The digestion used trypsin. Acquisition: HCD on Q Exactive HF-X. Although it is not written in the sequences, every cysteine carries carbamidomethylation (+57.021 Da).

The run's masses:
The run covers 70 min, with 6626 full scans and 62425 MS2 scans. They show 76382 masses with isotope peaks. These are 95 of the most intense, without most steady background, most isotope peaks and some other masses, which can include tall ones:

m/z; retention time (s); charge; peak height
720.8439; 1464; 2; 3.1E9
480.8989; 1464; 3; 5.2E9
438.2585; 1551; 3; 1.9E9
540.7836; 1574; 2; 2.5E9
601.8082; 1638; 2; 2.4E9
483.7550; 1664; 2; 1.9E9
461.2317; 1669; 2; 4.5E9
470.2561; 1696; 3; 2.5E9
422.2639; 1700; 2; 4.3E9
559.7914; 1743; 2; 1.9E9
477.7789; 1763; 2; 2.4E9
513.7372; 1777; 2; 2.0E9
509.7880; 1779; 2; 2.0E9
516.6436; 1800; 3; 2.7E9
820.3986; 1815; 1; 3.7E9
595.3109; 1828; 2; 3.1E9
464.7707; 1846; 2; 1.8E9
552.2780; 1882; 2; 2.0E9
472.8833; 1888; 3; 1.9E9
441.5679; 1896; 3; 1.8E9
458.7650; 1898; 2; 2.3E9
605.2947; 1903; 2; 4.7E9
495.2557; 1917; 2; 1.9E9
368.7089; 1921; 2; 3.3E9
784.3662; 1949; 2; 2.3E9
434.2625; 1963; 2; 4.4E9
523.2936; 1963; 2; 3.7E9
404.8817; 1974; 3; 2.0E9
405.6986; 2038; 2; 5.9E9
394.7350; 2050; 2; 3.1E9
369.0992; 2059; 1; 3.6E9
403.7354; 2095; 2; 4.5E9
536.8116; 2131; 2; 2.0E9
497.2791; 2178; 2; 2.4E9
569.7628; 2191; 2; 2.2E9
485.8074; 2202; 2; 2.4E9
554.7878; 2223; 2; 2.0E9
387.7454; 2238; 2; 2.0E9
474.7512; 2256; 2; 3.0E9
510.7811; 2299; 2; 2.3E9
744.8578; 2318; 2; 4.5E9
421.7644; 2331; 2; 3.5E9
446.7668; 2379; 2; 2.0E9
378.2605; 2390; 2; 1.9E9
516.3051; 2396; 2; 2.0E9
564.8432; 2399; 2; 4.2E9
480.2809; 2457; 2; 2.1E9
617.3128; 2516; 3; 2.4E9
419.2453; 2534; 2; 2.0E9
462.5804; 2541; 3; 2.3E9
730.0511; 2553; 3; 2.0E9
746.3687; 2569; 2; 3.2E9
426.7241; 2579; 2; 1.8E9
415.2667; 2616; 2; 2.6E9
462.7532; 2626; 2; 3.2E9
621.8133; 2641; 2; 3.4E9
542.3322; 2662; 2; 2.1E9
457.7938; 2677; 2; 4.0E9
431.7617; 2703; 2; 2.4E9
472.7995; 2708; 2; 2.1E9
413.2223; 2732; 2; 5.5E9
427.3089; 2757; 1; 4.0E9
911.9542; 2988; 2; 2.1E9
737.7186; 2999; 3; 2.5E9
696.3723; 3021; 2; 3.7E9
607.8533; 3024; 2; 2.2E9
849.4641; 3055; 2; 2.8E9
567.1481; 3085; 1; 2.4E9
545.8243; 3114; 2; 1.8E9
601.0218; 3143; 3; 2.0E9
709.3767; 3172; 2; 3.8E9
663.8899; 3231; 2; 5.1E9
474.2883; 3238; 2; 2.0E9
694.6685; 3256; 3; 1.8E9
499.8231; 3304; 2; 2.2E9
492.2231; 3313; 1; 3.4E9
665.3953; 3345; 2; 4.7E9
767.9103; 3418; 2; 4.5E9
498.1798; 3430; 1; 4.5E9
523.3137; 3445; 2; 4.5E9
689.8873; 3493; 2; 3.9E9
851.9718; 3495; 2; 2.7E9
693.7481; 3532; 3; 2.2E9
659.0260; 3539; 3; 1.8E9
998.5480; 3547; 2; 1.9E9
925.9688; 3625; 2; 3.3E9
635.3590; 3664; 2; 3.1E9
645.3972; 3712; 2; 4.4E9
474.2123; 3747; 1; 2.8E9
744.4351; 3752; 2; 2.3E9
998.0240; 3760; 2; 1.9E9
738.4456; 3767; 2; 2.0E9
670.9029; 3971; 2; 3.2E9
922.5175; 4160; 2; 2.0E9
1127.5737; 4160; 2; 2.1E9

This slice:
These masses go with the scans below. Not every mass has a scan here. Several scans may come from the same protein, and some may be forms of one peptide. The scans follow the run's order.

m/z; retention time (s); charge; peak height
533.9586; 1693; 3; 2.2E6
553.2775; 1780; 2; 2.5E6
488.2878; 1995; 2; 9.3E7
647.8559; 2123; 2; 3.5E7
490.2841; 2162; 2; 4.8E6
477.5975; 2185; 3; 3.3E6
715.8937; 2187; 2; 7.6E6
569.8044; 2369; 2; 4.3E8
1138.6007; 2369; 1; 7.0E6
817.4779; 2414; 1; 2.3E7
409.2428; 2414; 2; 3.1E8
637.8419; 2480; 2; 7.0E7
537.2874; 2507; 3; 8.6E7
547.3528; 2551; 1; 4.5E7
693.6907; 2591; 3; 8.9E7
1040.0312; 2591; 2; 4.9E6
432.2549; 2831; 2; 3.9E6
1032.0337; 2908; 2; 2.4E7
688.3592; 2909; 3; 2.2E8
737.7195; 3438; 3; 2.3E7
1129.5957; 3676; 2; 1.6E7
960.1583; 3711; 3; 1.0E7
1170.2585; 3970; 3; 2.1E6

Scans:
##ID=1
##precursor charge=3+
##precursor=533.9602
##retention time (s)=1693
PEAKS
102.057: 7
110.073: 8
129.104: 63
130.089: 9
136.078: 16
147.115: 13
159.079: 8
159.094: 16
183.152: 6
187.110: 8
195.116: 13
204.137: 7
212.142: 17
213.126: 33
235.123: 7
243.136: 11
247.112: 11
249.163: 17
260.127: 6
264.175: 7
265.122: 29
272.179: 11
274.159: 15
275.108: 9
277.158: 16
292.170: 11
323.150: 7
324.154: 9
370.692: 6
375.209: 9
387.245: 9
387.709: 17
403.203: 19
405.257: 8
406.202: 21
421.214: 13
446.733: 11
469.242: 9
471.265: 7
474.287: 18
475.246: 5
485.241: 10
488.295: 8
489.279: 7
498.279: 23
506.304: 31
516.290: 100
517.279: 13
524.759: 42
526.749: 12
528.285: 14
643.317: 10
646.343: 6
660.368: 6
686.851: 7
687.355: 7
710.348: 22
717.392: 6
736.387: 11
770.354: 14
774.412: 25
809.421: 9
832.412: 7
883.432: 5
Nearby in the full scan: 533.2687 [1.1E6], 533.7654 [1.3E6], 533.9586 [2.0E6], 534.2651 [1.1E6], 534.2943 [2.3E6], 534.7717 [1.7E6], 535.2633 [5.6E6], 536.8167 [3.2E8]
Ranked matches: {"KVEIMVEKEETHK": "90%"}
Protein: DNA-directed RNA polymerase subunit alpha (rpoA, A0AAW9K5G6)
What each peak is: 147.115 (y1) | 643.317 (y5) | 686.851 (y11^2) | 736.387 (y12^2) | 130.089 (y1-NH3) | 883.432 (y7-NH3) | 292.170 (b5-H2O^2) | 528.285 (precursor-NH3^3) | 110.073 (immonium H) | 687.355 (y11^2 M+1)

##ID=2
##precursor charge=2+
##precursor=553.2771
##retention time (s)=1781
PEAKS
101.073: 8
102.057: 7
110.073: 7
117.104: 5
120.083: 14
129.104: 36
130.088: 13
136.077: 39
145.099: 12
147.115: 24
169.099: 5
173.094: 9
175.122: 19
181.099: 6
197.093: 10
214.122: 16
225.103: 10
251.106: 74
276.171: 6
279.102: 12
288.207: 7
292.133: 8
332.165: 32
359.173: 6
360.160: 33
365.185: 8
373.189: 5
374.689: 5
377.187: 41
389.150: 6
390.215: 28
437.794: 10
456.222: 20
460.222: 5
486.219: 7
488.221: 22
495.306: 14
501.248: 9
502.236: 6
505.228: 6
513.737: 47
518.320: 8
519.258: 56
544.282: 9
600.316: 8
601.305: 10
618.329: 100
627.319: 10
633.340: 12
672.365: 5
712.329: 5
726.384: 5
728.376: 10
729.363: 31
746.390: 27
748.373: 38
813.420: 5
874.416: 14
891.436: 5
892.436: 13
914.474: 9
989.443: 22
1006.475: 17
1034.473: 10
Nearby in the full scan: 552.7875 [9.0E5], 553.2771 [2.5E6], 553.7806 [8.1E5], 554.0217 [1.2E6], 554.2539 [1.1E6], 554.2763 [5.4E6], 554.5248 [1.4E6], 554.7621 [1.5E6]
Ranked matches: {"VNYQ[Ammonia-loss]VENTR": "60%", "other": "40%"}
Protein: DNA-directed RNA polymerase subunit alpha (rpoA, A0AAW9K5G6), if the peptide is right
What each peak is: 175.122 (y1) | 276.171 (y2) | 390.215 (y3) | 519.258 (y4) | 618.329 (y5) | 729.363 (y6) | 365.185 (y6^2) | 892.436 (y7) | 1006.475 (y8) | 214.122 (b2) | 377.187 (b3) | 488.221 (b4) | 373.189 (y3-NH3) | 501.248 (y4-H2O) | 502.236 (y4-NH3) | 600.316 (y5-H2O) | 601.305 (y5-NH3) | 874.416 (y7-H2O) | 989.443 (y8-NH3) | 197.093 (b2-NH3) | 359.173 (b3-H2O) | 360.160 (b3-NH3) | 460.222 (a4) | 389.150 (int. NYQ[Ammonia-loss]) | 102.057 (immonium E) | 136.077 (immonium Y)

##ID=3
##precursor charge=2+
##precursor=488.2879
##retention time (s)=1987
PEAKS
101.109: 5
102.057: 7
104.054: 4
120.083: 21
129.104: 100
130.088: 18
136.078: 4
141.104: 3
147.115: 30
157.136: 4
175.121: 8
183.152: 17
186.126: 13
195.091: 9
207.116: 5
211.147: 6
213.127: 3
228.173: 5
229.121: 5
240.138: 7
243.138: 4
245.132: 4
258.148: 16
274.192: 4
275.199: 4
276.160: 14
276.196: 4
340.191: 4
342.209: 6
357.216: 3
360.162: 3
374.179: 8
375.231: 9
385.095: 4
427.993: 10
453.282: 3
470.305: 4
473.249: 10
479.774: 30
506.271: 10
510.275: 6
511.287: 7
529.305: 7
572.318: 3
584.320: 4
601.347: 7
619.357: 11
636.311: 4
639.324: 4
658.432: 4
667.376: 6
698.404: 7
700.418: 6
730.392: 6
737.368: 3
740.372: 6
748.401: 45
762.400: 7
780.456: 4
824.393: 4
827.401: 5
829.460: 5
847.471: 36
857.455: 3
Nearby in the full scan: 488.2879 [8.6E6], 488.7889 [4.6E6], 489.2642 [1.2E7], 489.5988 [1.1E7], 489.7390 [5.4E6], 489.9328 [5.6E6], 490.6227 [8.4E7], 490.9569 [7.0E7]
Ranked matches: {"KVEIMVEK": "99%"}
Protein: DNA-directed RNA polymerase subunit alpha (rpoA, A0AAW9K5G6)
What each peak is: 147.115 (y1) | 276.160 (y2) | 375.231 (y3) | 506.271 (y4) | 619.357 (y5) | 748.401 (y6) | 847.471 (y7) | 228.173 (b2) | 357.216 (b3) | 470.305 (b4) | 601.347 (b5) | 700.418 (b6) | 829.460 (b7) | 129.104 (y1-H2O) | 130.088 (y1-NH3) | 258.148 (y2-H2O) | 730.392 (y6-H2O) | 211.147 (b2-NH3) | 340.191 (b3-NH3) | 453.282 (b4-NH3) | 584.320 (b5-NH3) | 101.109 (a1) | 479.774 (precursor-NH3^2) | 229.121 (int. VE) | 243.138 (int. EI) | 342.209 (int. VEI) | 360.162 (int. MVE) | 374.179 (int. EIM) | 473.249 (int. VEIM) | 102.057 (immonium E) | 104.054 (immonium M)

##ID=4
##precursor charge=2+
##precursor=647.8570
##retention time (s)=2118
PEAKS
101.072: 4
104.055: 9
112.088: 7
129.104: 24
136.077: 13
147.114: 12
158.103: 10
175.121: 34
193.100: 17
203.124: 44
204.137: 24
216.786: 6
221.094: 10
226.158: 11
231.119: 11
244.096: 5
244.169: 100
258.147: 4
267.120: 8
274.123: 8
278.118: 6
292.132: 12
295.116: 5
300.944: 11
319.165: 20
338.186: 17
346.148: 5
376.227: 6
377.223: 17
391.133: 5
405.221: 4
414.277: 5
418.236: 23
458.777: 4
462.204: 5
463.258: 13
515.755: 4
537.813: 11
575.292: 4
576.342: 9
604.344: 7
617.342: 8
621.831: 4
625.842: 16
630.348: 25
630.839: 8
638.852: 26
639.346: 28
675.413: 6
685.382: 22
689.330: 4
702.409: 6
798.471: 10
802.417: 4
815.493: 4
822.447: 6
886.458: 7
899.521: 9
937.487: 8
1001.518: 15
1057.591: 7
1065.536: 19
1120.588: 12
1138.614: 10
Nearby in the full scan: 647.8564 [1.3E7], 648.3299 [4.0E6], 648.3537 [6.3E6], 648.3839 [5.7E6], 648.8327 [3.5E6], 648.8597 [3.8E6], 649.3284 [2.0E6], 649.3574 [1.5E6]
Ranked matches: {"GYGTTLGNSLRR": "99%"}
Protein: DNA-directed RNA polymerase subunit alpha (rpoA, A0AAW9K5G6)
What each peak is: 175.121 (y1) | 702.409 (y6) | 815.493 (y7) | 458.777 (y8^2) | 537.813 (y10^2) | 221.094 (b2) | 278.118 (b3) | 1120.588 (b11) | 685.382 (y6-NH3) | 798.471 (y7-NH3) | 899.521 (y8-NH3) | 1057.591 (y10-NH3) | 462.204 (b5-H2O) | 575.292 (b6-H2O) | 193.100 (a2) | 638.852 (precursor-H2O^2) | 639.346 (precursor-NH3^2) | 112.088 (immonium R-NH3) | 136.077 (immonium Y)
Likely also present: MVDQM[Oxidation]VLSTQK, 2+, precursor 648.33. Ions: 147.114 (y1) | 231.119 (b2) | 346.148 (b3) | 463.258 (y4) | 576.342 (y5) | 675.413 (y6) | 822.447 (y7) | 1065.536 (y9)

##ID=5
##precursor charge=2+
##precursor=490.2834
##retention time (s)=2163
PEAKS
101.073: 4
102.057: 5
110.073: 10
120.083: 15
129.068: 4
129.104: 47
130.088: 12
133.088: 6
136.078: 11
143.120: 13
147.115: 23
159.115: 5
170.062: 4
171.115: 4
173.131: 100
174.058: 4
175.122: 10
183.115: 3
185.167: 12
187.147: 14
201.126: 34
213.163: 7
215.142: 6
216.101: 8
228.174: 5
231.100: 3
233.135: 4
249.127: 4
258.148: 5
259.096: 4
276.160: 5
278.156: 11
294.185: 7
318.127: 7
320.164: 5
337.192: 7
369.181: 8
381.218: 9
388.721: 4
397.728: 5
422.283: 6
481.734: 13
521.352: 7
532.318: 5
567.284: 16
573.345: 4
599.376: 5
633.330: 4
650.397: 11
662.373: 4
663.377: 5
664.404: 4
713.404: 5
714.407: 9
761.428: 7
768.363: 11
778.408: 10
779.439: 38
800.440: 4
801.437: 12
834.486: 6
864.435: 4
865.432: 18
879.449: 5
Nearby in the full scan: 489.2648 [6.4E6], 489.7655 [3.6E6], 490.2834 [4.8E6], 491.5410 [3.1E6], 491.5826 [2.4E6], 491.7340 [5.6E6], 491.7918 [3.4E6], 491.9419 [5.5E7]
Ranked matches: {"SLEEVKFK": "99%"}
Protein: DNA-directed RNA polymerase subunit alpha (rpoA, A0AAW9K5G6)
What each peak is: 147.115 (y1) | 294.185 (y2) | 422.283 (y3) | 521.352 (y4) | 650.397 (y5) | 779.439 (y6) | 201.126 (b2) | 129.104 (y1-H2O) | 130.088 (y1-NH3) | 761.428 (y6-H2O) | 381.218 (y6-H2O^2) | 183.115 (b2-H2O) | 173.131 (a2) | 228.174 (int. VK) | 231.100 (int. EE-CO) | 259.096 (int. EE) | 102.057 (immonium E) | 120.083 (immonium F)

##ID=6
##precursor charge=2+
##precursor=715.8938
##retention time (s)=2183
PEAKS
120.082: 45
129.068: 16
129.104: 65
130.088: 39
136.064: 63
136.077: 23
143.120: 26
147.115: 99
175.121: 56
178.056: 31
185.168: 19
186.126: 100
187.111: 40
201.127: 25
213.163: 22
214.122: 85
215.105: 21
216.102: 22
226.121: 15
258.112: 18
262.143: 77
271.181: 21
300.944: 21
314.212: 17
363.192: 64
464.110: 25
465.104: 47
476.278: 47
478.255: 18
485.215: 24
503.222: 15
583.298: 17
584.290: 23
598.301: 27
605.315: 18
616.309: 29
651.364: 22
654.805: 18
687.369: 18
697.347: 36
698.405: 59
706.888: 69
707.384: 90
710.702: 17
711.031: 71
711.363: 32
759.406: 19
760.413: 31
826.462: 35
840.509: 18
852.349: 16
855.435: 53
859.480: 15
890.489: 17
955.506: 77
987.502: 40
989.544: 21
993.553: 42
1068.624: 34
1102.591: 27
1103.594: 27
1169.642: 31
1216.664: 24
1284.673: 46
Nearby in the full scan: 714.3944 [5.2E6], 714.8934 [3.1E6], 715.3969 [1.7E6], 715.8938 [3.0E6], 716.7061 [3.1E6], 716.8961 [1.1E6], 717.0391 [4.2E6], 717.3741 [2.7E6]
Ranked matches: {"RAGINSVQELTDK": "99%"}
Protein: DNA-directed RNA polymerase subunit alpha (rpoA, A0AAW9K5G6)
What each peak is: 147.115 (y1) | 262.143 (y2) | 363.192 (y3) | 476.278 (y4) | 605.315 (y5) | 698.405 (b7) | 826.462 (b8) | 955.506 (b9) | 478.255 (b9^2) | 1169.642 (b11) | 1284.673 (b12) | 129.104 (y1-H2O) | 130.088 (y1-NH3) | 706.888 (precursor-H2O^2) | 707.384 (precursor-NH3^2)

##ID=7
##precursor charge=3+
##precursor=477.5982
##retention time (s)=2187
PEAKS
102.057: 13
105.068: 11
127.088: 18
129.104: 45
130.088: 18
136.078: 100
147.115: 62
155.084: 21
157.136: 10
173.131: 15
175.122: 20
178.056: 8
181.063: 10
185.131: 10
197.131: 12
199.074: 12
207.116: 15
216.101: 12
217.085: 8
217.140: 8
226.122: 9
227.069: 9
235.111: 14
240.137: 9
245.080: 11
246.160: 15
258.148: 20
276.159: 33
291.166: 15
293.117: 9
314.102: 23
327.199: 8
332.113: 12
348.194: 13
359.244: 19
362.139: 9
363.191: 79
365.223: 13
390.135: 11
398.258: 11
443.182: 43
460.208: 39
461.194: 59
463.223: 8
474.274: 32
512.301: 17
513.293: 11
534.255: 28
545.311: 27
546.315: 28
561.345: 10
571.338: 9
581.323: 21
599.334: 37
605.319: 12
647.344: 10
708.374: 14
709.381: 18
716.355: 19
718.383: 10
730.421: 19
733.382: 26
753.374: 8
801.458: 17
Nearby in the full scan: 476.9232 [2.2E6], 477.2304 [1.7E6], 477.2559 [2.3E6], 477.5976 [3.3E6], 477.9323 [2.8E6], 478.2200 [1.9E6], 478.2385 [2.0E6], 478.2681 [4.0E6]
Same neutral mass as scan 6, in a different charge state and at about the same time. Recurring here: that scan's y1, y3 and y5.
Ranked matches: {"RAGINSVQELTDK": "99%"}
Protein: DNA-directed RNA polymerase subunit alpha (rpoA, A0AAW9K5G6)
What each peak is: 147.115 (y1) | 363.191 (y3) | 605.319 (y5) | 733.382 (y6) | 398.258 (b4) | 512.301 (b5) | 599.334 (b6) | 129.104 (y1-H2O) | 130.088 (y1-NH3) | 716.355 (y6-NH3) | 581.323 (b6-H2O) | 291.166 (b6-H2O^2) | 571.338 (a6) | 102.057 (immonium E)

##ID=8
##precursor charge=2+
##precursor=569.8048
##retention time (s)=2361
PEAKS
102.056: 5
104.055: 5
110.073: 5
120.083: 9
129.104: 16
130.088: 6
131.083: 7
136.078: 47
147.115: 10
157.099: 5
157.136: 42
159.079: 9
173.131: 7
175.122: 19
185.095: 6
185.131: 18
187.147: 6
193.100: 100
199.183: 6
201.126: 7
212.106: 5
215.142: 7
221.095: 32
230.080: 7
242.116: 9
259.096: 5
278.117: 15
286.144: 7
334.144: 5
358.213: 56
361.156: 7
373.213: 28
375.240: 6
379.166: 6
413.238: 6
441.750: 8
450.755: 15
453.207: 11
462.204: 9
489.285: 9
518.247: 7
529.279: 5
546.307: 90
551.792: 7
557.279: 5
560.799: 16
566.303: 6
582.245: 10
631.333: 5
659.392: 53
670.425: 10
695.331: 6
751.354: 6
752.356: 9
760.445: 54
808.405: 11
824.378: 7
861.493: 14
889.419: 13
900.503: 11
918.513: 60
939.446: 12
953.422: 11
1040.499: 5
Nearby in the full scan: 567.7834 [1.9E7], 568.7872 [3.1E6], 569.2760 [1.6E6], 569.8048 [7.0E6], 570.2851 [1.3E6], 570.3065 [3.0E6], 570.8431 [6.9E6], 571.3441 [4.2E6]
Against scan 4, the neutral mass is about 156.10 Da lighter. Shared peaks include scan 4's b2, b3 and y1. Moved by the same mass: scan 4's y6 to 546.307 (y5 here), y7 to 659.392 (y6 here).
Ranked matches: {"GYGTTLGNSLR": "99%"}
Protein: DNA-directed RNA polymerase subunit alpha (rpoA, A0AAW9K5G6)
What each peak is: 175.122 (y1) | 375.240 (y3) | 489.285 (y4) | 546.307 (y5) | 659.392 (y6) | 760.445 (y7) | 861.493 (y8) | 918.513 (y9) | 221.095 (b2) | 278.117 (b3) | 379.166 (b4) | 358.213 (y3-NH3) | 529.279 (y5-NH3) | 900.503 (y9-H2O) | 450.755 (y9-H2O^2) | 361.156 (b4-H2O) | 462.204 (b5-H2O) | 193.100 (a2) | 560.799 (precursor-H2O^2) | 131.083 (int. GT-CO) | 159.079 (int. GT) | 187.147 (int. TL-CO) | 215.142 (int. TL) | 373.213 (int. GTTL) | 136.078 (immonium Y)
Likely also present: VTMNQIYDR, 2+, precursor 570.29. Ions: 201.126 (b2) | 566.303 (y4) | 808.405 (y6) | 939.446 (y7) | 1040.499 (y8)

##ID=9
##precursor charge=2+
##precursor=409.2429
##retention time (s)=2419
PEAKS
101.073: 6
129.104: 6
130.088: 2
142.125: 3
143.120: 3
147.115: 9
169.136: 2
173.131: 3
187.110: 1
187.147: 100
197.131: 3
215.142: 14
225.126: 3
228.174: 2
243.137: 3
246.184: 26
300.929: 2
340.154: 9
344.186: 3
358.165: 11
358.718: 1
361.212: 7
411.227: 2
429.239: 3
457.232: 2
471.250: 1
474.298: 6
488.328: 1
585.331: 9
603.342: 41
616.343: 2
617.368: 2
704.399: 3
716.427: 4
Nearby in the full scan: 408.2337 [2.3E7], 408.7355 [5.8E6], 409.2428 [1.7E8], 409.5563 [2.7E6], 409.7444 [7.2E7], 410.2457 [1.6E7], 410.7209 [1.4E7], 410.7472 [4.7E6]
Ranked matches: {"TIEIDVK": "99%"}
Protein: DNA-directed RNA polymerase subunit alpha (rpoA, A0AAW9K5G6)
What each peak is: 147.115 (y1) | 246.184 (y2) | 361.212 (y3) | 474.298 (y4) | 603.342 (y5) | 716.427 (y6) | 358.718 (y6^2) | 215.142 (b2) | 344.186 (b3) | 129.104 (y1-H2O) | 130.088 (y1-NH3) | 228.174 (y2-H2O) | 585.331 (y5-H2O) | 197.131 (b2-H2O) | 187.147 (a2) | 225.126 (int. IE-H2O) | 243.137 (int. IE) | 340.154 (int. EID-H2O) | 358.165 (int. EID) | 457.232 (int. EIDV) | 471.250 (int. IEID)

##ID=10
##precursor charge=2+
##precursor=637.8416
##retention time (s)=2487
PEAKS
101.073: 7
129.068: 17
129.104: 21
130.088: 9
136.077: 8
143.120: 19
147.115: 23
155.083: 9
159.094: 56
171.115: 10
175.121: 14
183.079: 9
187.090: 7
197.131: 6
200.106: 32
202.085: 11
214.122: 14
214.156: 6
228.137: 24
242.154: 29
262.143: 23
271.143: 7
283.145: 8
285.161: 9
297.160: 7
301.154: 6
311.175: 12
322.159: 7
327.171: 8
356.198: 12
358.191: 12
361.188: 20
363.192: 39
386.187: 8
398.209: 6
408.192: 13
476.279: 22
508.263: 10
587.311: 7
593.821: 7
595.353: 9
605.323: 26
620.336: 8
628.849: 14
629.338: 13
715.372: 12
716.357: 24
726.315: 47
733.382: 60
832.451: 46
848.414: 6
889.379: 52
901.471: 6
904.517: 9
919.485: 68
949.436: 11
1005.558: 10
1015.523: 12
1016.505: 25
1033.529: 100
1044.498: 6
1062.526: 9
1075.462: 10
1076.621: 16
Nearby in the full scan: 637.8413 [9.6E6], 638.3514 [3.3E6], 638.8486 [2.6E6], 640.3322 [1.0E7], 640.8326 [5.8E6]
Relative to scan 7, this peptide measures about 156.10 Da lighter. The peaks in common include that scan's y1, y3, y5 and y6. Shifted by that mass: scan 7's b4 to 242.154 (b3 here), b5 to 356.198 (b4 here).
Ranked matches: {"AGINSVQELTDK": "99%"}
Protein: DNA-directed RNA polymerase subunit alpha (rpoA, A0AAW9K5G6)
What each peak is: 147.115 (y1) | 262.143 (y2) | 363.192 (y3) | 476.279 (y4) | 605.323 (y5) | 733.382 (y6) | 832.451 (y7) | 919.485 (y8) | 1033.529 (y9) | 129.068 (b2) | 242.154 (b3) | 356.198 (b4) | 129.104 (y1-H2O) | 130.088 (y1-NH3) | 587.311 (y5-H2O) | 715.372 (y6-H2O) | 716.357 (y6-NH3) | 358.191 (y6-H2O^2) | 901.471 (y8-H2O) | 1015.523 (y9-H2O) | 1016.505 (y9-NH3) | 508.263 (y9-H2O^2) | 101.073 (a2) | 214.156 (a3) | 143.120 (int. GI-CO) | 171.115 (int. GI) | 202.085 (int. NS) | 228.137 (int. IN) | 283.145 (int. NSV-H2O) | 285.161 (int. GIN) | 301.154 (int. NSV)

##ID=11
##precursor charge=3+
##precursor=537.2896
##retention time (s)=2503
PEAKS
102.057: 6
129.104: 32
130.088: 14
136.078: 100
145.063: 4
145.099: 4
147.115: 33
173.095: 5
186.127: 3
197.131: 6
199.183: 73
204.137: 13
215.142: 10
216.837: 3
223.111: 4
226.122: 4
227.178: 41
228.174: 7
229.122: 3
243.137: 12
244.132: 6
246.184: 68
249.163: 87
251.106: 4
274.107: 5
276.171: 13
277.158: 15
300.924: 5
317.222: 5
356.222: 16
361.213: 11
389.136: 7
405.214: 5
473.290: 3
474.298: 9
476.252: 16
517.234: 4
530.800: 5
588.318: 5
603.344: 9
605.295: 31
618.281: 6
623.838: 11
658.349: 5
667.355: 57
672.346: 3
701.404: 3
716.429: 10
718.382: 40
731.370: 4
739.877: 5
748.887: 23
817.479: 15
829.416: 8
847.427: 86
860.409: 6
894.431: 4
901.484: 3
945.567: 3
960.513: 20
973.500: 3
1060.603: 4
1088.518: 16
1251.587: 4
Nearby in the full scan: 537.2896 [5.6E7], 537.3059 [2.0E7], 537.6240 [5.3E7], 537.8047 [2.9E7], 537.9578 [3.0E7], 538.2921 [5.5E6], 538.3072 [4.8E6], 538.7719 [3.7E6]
Compared with scan 9, this peptide measures about 792.38 Da heavier. Recurring here: that scan's y1, y2, y3, y4, y5 and y6.
Ranked matches: {"LYSGEDKTIEIDVK": "99%"}
Protein: DNA-directed RNA polymerase subunit alpha (rpoA, A0AAW9K5G6)
What each peak is: 147.115 (y1) | 246.184 (y2) | 361.213 (y3) | 474.298 (y4) | 603.344 (y5) | 716.429 (y6) | 817.479 (y7) | 945.567 (y8) | 473.290 (y8^2) | 1060.603 (y9) | 530.800 (y9^2) | 623.838 (y11^2) | 667.355 (y12^2) | 748.887 (y13^2) | 277.158 (b2) | 894.431 (b8) | 129.104 (y1-H2O) | 130.088 (y1-NH3) | 228.174 (y2-H2O) | 658.349 (y12-H2O^2) | 739.877 (y13-H2O^2) | 249.163 (a2) | 145.063 (int. SG) | 197.131 (int. TI-H2O) | 215.142 (int. TI) | 223.111 (int. YS-CO) | 229.122 (int. ID) | 243.137 (int. IE) | 244.132 (int. DK) | 251.106 (int. YS) | 274.107 (int. SGE) | 389.136 (int. SGED) | 102.057 (immonium E) | 136.078 (immonium Y)
Likely also present: ILEIEAETR, 2+, precursor 537.30. Ions: 227.178 (b2) | 276.171 (y2) | 356.222 (b3) | 405.214 (y3) | 476.252 (y4) | 605.295 (y5) | 718.382 (y6) | 847.427 (y7) | 960.513 (y8)

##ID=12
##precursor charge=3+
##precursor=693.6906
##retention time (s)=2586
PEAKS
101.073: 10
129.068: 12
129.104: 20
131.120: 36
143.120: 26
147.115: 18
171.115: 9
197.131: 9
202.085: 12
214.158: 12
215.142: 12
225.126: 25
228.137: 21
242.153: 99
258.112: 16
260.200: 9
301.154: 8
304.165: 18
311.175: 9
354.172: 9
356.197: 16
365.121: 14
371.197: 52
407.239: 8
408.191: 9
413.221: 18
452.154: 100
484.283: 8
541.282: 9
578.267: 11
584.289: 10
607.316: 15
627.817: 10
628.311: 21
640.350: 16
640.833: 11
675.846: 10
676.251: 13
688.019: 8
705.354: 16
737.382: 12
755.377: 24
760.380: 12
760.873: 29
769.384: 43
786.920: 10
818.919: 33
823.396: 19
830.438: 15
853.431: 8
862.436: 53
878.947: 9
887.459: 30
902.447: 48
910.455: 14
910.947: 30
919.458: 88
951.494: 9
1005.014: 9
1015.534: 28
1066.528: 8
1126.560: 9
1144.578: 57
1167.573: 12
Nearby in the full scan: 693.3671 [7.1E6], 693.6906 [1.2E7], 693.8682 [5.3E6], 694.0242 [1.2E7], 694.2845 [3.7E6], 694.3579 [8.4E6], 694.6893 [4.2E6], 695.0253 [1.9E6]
Relative to scan 10, the neutral mass is about 804.38 Da heavier. The peaks in common include scan 10's b2, b3, b4 and y1. Shifted by that mass: scan 10's y2 to 1066.528 (y9 here), y3 to 1167.573 (y10 here).
Ranked matches: {"AGINSVQELTDKSEAEM[Oxidation]IK": "99%"}
Protein: DNA-directed RNA polymerase subunit alpha (rpoA, A0AAW9K5G6)
What each peak is: 147.115 (y1) | 260.200 (y2) | 407.239 (y3) | 607.316 (y5) | 304.165 (y5^2) | 823.396 (y7) | 951.494 (y8) | 1066.528 (y9) | 1167.573 (y10) | 584.289 (y10^2) | 640.833 (y11^2) | 705.354 (y12^2) | 769.384 (y13^2) | 818.919 (y14^2) | 862.436 (y15^2) | 919.458 (y16^2) | 129.068 (b2) | 242.153 (b3) | 356.197 (b4) | 129.104 (y1-H2O) | 737.382 (y13-CH4SO^2) | 760.380 (y13-H2O^2) | 760.873 (y13-NH3^2) | 786.920 (y14-CH4SO^2) | 830.438 (y15-CH4SO^2) | 853.431 (y15-H2O^2) | 887.459 (y16-CH4SO^2) | 910.455 (y16-H2O^2) | 910.947 (y16-NH3^2) | 101.073 (a2) | 214.158 (a3) | 688.019 (precursor-NH3^3) | 143.120 (int. GI-CO) | 171.115 (int. GI) | 197.131 (int. LT-H2O) | 202.085 (int. NS) | 215.142 (int. LT) | 228.137 (int. IN) | 258.112 (int. QE) | 301.154 (int. NSV)
Likely also present: LQELFDVQHEK, 2+, precursor 693.37. Ions: 371.197 (b3) | 413.221 (y3) | 484.283 (b4) | 541.282 (y4) | 640.350 (y5) | 755.377 (y6) | 902.447 (y7) | 1015.534 (y8) | 1144.578 (y9)

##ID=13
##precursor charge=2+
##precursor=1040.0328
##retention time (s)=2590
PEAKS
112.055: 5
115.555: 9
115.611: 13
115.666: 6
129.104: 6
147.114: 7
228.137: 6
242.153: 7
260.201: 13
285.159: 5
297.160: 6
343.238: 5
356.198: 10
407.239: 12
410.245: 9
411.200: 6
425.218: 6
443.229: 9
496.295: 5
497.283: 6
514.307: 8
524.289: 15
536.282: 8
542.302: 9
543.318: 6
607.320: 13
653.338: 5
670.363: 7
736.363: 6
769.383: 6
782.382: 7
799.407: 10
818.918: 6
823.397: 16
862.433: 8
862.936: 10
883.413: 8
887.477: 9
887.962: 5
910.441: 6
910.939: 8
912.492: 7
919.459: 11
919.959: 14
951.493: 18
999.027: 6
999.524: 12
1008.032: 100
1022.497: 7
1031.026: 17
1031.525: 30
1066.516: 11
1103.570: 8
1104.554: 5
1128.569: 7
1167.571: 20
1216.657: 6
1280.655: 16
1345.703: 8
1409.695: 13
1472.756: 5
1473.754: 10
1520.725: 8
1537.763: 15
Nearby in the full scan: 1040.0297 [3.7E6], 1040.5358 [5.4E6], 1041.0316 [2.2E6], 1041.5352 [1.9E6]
The same neutral mass as scan 12, at another charge and at about the same time. Recurring here: scan 12's y7, y8, y9, y10, y13^2, y14^2, y15^2 and y16^2.
Ranked matches: {"AGINSVQELTDKSEAEM[Oxidation]IK": "99%"}
Protein: DNA-directed RNA polymerase subunit alpha (rpoA, A0AAW9K5G6)
What each peak is: 147.114 (y1) | 260.201 (y2) | 407.239 (y3) | 536.282 (y4) | 607.320 (y5) | 736.363 (y6) | 823.397 (y7) | 951.493 (y8) | 1066.516 (y9) | 1167.571 (y10) | 1280.655 (y11) | 1409.695 (y12) | 1537.763 (y13) | 769.383 (y13^2) | 818.918 (y14^2) | 862.433 (y15^2) | 919.459 (y16^2) | 242.153 (b3) | 356.198 (b4) | 443.229 (b5) | 542.302 (b6) | 670.363 (b7) | 799.407 (b8) | 912.492 (b9) | 1128.569 (b11) | 1472.756 (b14) | 910.441 (b17^2) | 129.104 (y1-H2O) | 343.238 (y3-CH4SO) | 543.318 (y5-CH4SO) | 1103.570 (y10-CH4SO) | 1216.657 (y11-CH4SO) | 1345.703 (y12-CH4SO) | 1473.754 (y13-CH4SO) | 1520.725 (y13-NH3) | 910.939 (y16-NH3^2) | 425.218 (b5-H2O) | 524.289 (b6-H2O) | 653.338 (b7-NH3) | 782.382 (b8-NH3) | 514.307 (a6) | 1008.032 (precursor-CH4SO^2) | 1031.026 (precursor-H2O^2) | 1031.525 (precursor-NH3^2) | 228.137 (int. IN) | 285.159 (int. GIN) | 862.936 (y15^2 M+1) | 919.959 (y16^2 M+1)

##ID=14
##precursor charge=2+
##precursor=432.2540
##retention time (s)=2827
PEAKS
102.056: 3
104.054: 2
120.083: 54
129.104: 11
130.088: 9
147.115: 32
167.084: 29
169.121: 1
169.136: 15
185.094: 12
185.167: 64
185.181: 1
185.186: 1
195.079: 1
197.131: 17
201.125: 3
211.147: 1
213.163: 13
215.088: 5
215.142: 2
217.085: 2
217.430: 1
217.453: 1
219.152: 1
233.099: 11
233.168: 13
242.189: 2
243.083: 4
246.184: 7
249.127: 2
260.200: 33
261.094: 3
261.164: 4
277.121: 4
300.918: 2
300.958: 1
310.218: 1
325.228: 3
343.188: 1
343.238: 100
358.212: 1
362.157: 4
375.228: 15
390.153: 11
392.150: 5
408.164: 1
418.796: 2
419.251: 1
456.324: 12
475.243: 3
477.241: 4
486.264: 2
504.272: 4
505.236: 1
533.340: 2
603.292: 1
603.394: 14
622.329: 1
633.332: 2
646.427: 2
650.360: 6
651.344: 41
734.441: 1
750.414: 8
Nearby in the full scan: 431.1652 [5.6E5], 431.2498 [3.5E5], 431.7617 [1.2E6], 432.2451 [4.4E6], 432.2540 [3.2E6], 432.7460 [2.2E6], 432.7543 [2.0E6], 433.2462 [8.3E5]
Ranked matches: {"IVFELDK": "80%", "IVFEDLK": "10%"}
Protein: Uncharacterized protein (MX635_11055, A0AAW8RCU6), if the peptide is right
What each peak is, assuming the first: 147.115 (y1) | 375.228 (y3) | 504.272 (y4) | 651.344 (y5) | 750.414 (y6) | 213.163 (b2) | 129.104 (y1-H2O) | 130.088 (y1-NH3) | 486.264 (y4-H2O) | 633.332 (y5-H2O) | 185.167 (a2) | 505.236 (int. FELD) | 102.056 (immonium E) | 120.083 (immonium F)
Likely also present: EMFIPVK, 2+, precursor 432.24. Ions: 246.184 (y2) | 261.094 (b2) | 343.238 (y3) | 408.164 (b3) | 456.324 (y4) | 603.394 (y5) | 734.441 (y6)

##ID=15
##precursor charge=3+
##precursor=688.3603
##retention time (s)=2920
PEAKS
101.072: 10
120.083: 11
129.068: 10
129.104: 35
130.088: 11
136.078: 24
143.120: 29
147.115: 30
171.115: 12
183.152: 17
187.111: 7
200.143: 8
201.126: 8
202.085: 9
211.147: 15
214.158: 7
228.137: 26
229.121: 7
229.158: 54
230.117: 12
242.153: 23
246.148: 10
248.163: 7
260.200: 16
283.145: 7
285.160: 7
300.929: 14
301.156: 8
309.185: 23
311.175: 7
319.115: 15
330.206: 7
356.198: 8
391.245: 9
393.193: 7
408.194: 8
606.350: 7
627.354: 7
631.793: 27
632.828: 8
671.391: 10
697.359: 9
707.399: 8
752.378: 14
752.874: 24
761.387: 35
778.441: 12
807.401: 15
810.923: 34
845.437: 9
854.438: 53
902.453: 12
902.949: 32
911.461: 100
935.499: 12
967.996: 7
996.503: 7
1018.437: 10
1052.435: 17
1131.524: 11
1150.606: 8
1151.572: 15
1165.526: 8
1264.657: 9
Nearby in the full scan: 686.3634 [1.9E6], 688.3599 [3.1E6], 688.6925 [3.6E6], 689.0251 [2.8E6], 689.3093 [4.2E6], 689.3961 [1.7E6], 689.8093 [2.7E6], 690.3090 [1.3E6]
Compared with scan 12, the neutral mass is about 15.99 Da lighter. Recurring here: scan 12's b2, b3, b4, y1 and y2. Shifted by that mass, divided by the ion's charge: that scan's y3 to 391.245, y7 to 807.401, y8 to 935.499, y10 to 1151.572, y12^2 to 697.359.
Ranked matches: {"AGINSVQELTDKSEAEMIK": "99%"}
Protein: DNA-directed RNA polymerase subunit alpha (rpoA, A0AAW9K5G6)
What each peak is: 147.115 (y1) | 260.200 (y2) | 391.245 (y3) | 807.401 (y7) | 935.499 (y8) | 1151.572 (y10) | 1264.657 (y11) | 697.359 (y12^2) | 761.387 (y13^2) | 810.923 (y14^2) | 854.438 (y15^2) | 911.461 (y16^2) | 967.996 (y17^2) | 129.068 (b2) | 242.153 (b3) | 356.198 (b4) | 129.104 (y1-H2O) | 130.088 (y1-NH3) | 752.378 (y13-H2O^2) | 752.874 (y13-NH3^2) | 845.437 (y15-H2O^2) | 902.453 (y16-H2O^2) | 902.949 (y16-NH3^2) | 101.072 (a2) | 214.158 (a3) | 143.120 (int. GI-CO) | 171.115 (int. GI) | 187.111 (int. SV) | 200.143 (int. IN-CO) | 202.085 (int. NS) | 228.137 (int. IN) | 283.145 (int. NSV-H2O) | 285.160 (int. GIN) | 301.156 (int. NSV)

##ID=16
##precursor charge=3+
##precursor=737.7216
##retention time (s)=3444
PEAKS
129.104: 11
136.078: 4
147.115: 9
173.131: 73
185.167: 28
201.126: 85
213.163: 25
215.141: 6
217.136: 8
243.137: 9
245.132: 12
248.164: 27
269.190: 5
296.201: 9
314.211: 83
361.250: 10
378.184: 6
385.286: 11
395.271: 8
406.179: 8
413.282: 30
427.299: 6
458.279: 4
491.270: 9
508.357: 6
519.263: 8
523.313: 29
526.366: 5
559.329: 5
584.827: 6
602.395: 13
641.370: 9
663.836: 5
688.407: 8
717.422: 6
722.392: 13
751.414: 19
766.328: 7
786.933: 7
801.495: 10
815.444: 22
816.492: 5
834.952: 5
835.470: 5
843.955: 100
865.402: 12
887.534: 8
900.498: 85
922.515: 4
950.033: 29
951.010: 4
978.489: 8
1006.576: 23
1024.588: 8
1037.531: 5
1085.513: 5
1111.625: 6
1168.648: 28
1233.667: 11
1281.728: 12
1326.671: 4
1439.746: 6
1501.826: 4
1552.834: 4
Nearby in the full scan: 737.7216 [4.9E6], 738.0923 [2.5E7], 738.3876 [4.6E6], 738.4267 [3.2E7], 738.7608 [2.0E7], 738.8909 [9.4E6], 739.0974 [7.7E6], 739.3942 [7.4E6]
Ranked matches: {"HDDMPIGVLPVDSIYTPVSR": "90%"}
Protein: DNA-directed RNA polymerase subunit alpha (rpoA, A0AAW9K5G6)
What each peak is: 458.279 (y4) | 559.329 (y5) | 722.392 (y6) | 835.470 (y7) | 922.515 (y8) | 1037.531 (y9) | 1233.667 (y11) | 766.328 (b7) | 865.402 (b8) | 978.489 (b9) | 245.132 (y2-NH3) | 136.078 (immonium Y)

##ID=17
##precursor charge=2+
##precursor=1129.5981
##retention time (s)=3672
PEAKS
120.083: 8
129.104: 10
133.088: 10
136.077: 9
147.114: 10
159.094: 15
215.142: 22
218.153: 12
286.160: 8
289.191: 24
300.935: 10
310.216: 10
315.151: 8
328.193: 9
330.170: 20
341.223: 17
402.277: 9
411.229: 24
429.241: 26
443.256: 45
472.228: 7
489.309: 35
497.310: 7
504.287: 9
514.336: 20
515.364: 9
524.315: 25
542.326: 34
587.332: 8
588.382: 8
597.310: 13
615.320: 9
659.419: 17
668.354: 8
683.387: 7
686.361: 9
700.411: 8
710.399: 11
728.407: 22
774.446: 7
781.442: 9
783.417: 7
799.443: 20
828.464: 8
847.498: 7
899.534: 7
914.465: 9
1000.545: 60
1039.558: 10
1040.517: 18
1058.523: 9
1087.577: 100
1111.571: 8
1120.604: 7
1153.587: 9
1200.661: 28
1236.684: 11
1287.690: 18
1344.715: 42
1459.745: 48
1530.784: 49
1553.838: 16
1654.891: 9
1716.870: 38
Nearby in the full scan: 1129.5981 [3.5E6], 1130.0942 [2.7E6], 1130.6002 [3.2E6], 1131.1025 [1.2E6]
Ranked matches: {"LTLDVWADGSISPEDAVSLAAK": "99%"}
Protein: DNA-directed RNA polymerase subunit alpha (rpoA, A0AAW9K5G6)
What each peak is: 147.114 (y1) | 218.153 (y2) | 289.191 (y3) | 402.277 (y4) | 489.309 (y5) | 588.382 (y6) | 659.419 (y7) | 774.446 (y8) | 1000.545 (y10) | 1087.577 (y11) | 1200.661 (y12) | 1287.690 (y13) | 1344.715 (y14) | 1459.745 (y15) | 1530.784 (y16) | 1716.870 (y17) | 215.142 (b2) | 443.256 (b4) | 542.326 (b5) | 728.407 (b6) | 799.443 (b7) | 914.465 (b8) | 1058.523 (b10) | 129.104 (y1-H2O) | 310.216 (b3-H2O) | 524.315 (b5-H2O) | 710.399 (b6-H2O) | 781.442 (b7-H2O) | 1040.517 (b10-H2O) | 700.411 (a6) | 286.160 (int. VW) | 328.193 (int. LDV) | 330.170 (int. TLD) | 429.241 (int. TLDV) | 472.228 (int. DVWA) | 159.094 (immonium W)

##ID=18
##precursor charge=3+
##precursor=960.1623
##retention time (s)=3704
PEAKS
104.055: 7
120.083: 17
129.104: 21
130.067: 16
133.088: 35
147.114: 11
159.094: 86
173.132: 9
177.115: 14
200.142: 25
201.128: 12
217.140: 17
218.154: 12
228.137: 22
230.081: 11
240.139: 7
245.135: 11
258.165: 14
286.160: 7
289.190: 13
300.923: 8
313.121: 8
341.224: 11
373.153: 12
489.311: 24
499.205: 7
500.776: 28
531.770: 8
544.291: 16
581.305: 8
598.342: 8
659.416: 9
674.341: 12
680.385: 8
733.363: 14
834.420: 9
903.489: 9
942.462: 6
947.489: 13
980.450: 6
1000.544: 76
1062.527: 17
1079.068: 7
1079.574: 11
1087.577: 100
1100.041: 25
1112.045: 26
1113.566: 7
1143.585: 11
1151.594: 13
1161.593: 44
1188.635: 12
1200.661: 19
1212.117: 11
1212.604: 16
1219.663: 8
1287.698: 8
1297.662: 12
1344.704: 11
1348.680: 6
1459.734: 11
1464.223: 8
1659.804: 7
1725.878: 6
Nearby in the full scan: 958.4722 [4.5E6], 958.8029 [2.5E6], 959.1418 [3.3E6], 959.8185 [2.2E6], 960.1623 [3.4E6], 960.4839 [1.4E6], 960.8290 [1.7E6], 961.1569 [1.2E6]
Ranked matches: {"DNFDKLTLDVWADGSISPEDAVSLAAK with an M+1 precursor": "99%"}
Protein: DNA-directed RNA polymerase subunit alpha (rpoA, A0AAW9K5G6)
What each peak is: 147.114 (y1) | 218.154 (y2) | 289.190 (y3) | 489.311 (y5) | 659.416 (y7) | 903.489 (y9) | 1000.544 (y10) | 500.776 (y10^2) | 1087.577 (y11) | 544.291 (y11^2) | 1200.661 (y12) | 1287.698 (y13) | 1344.704 (y14) | 1459.734 (y15) | 230.081 (b2) | 733.363 (b6) | 947.489 (b8) | 1062.527 (b9) | 531.770 (b9^2) | 1161.593 (b10) | 581.305 (b10^2) | 674.341 (b11^2) | 129.104 (y1-H2O) | 200.142 (y2-H2O) | 201.128 (y2-NH3) | 1143.585 (b10-H2O) | 1659.804 (b15-H2O) | 258.165 (int. VW-CO) | 286.160 (int. VW) | 373.153 (int. WAD) | 120.083 (immonium F) | 159.094 (immonium W)

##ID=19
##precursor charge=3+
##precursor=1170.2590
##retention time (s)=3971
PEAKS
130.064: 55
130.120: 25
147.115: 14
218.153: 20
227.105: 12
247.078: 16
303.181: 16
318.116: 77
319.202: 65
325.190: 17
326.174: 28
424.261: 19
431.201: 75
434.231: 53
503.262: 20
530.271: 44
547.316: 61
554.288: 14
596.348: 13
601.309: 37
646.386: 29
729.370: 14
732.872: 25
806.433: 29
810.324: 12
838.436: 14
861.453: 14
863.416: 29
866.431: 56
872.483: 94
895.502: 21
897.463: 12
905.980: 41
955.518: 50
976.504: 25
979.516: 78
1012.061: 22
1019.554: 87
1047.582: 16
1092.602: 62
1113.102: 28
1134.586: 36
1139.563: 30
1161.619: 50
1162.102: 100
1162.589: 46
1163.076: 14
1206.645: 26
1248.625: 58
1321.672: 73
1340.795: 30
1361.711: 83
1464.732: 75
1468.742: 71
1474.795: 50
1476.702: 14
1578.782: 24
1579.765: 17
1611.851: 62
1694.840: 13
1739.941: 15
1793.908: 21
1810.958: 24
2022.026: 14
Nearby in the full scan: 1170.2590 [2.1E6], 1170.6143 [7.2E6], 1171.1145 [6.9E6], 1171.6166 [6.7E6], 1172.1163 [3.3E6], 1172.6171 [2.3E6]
Ranked matches: {"GPAVVTAADITYDSDVEILNPDLYICTVAEGAR": "90%"}
Protein: DNA-directed RNA polymerase subunit alpha (rpoA, A0AAW9K5G6)
What each peak is: 303.181 (y3) | 503.262 (y5) | 863.416 (y8) | 976.504 (y9) | 1139.563 (y10) | 1464.732 (y13) | 732.872 (y13^2) | 1578.782 (y14) | 325.190 (b4) | 424.261 (b5) | 596.348 (b7) | 895.502 (b10) | 1476.702 (b15)
Likely also present: DMAIVAQHLLNDFPEVLDTAK, 2+, precursor 1170.62. Ions: 147.115 (y1) | 218.153 (y2) | 247.078 (b2) | 318.116 (b3) | 319.202 (y3) | 431.201 (b4) | 434.231 (y4) | 530.271 (b5) | 547.316 (y5) | 601.309 (b6) | 646.386 (y6) | 729.370 (b7) | 866.431 (b8) | 872.483 (y8) | 979.516 (b9) | 1019.554 (y9) | 1092.602 (b10) | 1134.586 (y10) | 1206.645 (b11) | 1248.625 (y11) | 1321.672 (b12) | 1361.711 (y12) | 1468.742 (b13) | 1474.795 (y13) | 1611.851 (y14) | 1694.840 (b15) | 1793.908 (b16) | 1810.958 (y16) | 2022.026 (b18)

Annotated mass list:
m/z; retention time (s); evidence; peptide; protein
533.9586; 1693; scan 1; KVEIMVEKEETHK; rpoA
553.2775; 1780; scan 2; VNYQ[Ammonia-loss]VENTR (uncertain); rpoA, if the peptide is right
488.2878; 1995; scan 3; KVEIMVEK; rpoA
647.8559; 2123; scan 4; GYGTTLGNSLRR; rpoA
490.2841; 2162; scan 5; SLEEVKFK; rpoA
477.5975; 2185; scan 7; RAGINSVQELTDK; rpoA
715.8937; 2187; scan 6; RAGINSVQELTDK; rpoA
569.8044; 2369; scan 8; GYGTTLGNSLR; rpoA
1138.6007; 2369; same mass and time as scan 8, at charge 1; GYGTTLGNSLR; rpoA
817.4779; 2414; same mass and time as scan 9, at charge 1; TIEIDVK; rpoA
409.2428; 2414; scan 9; TIEIDVK; rpoA
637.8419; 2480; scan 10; AGINSVQELTDK; rpoA
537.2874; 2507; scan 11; LYSGEDKTIEIDVK; rpoA
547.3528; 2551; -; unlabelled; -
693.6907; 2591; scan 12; AGINSVQELTDKSEAEM[Oxidation]IK; rpoA
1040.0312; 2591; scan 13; AGINSVQELTDKSEAEM[Oxidation]IK; rpoA
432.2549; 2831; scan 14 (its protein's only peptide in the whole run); IVFELDK (uncertain); Uncharacterized protein (A0AAW8RCU6), if the peptide is right (rests on one peptide)
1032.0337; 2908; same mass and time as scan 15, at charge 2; AGINSVQELTDKSEAEMIK; rpoA
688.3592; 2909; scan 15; AGINSVQELTDKSEAEMIK; rpoA
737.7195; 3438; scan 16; HDDMPIGVLPVDSIYTPVSR; rpoA
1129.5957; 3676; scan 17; LTLDVWADGSISPEDAVSLAAK; rpoA
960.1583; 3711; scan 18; DNFDKLTLDVWADGSISPEDAVSLAAK with an M+1 precursor; rpoA
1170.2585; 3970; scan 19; GPAVVTAADITYDSDVEILNPDLYICTVAEGAR; rpoA

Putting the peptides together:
- Scans 1, 3, 4, 5, 6, 7, 8, 9, 10, 11, 12, 13, 15, 16, 17, 18 and 19: 14 peptides of DNA-directed RNA polymerase subunit alpha (rpoA, A0AAW9K5G6). These scans cover residues 31-42, 89-135, 156-175, 189-215, 233-245, 268-287 and 295-302 of its 314 residues. Scan 2 may belong here too.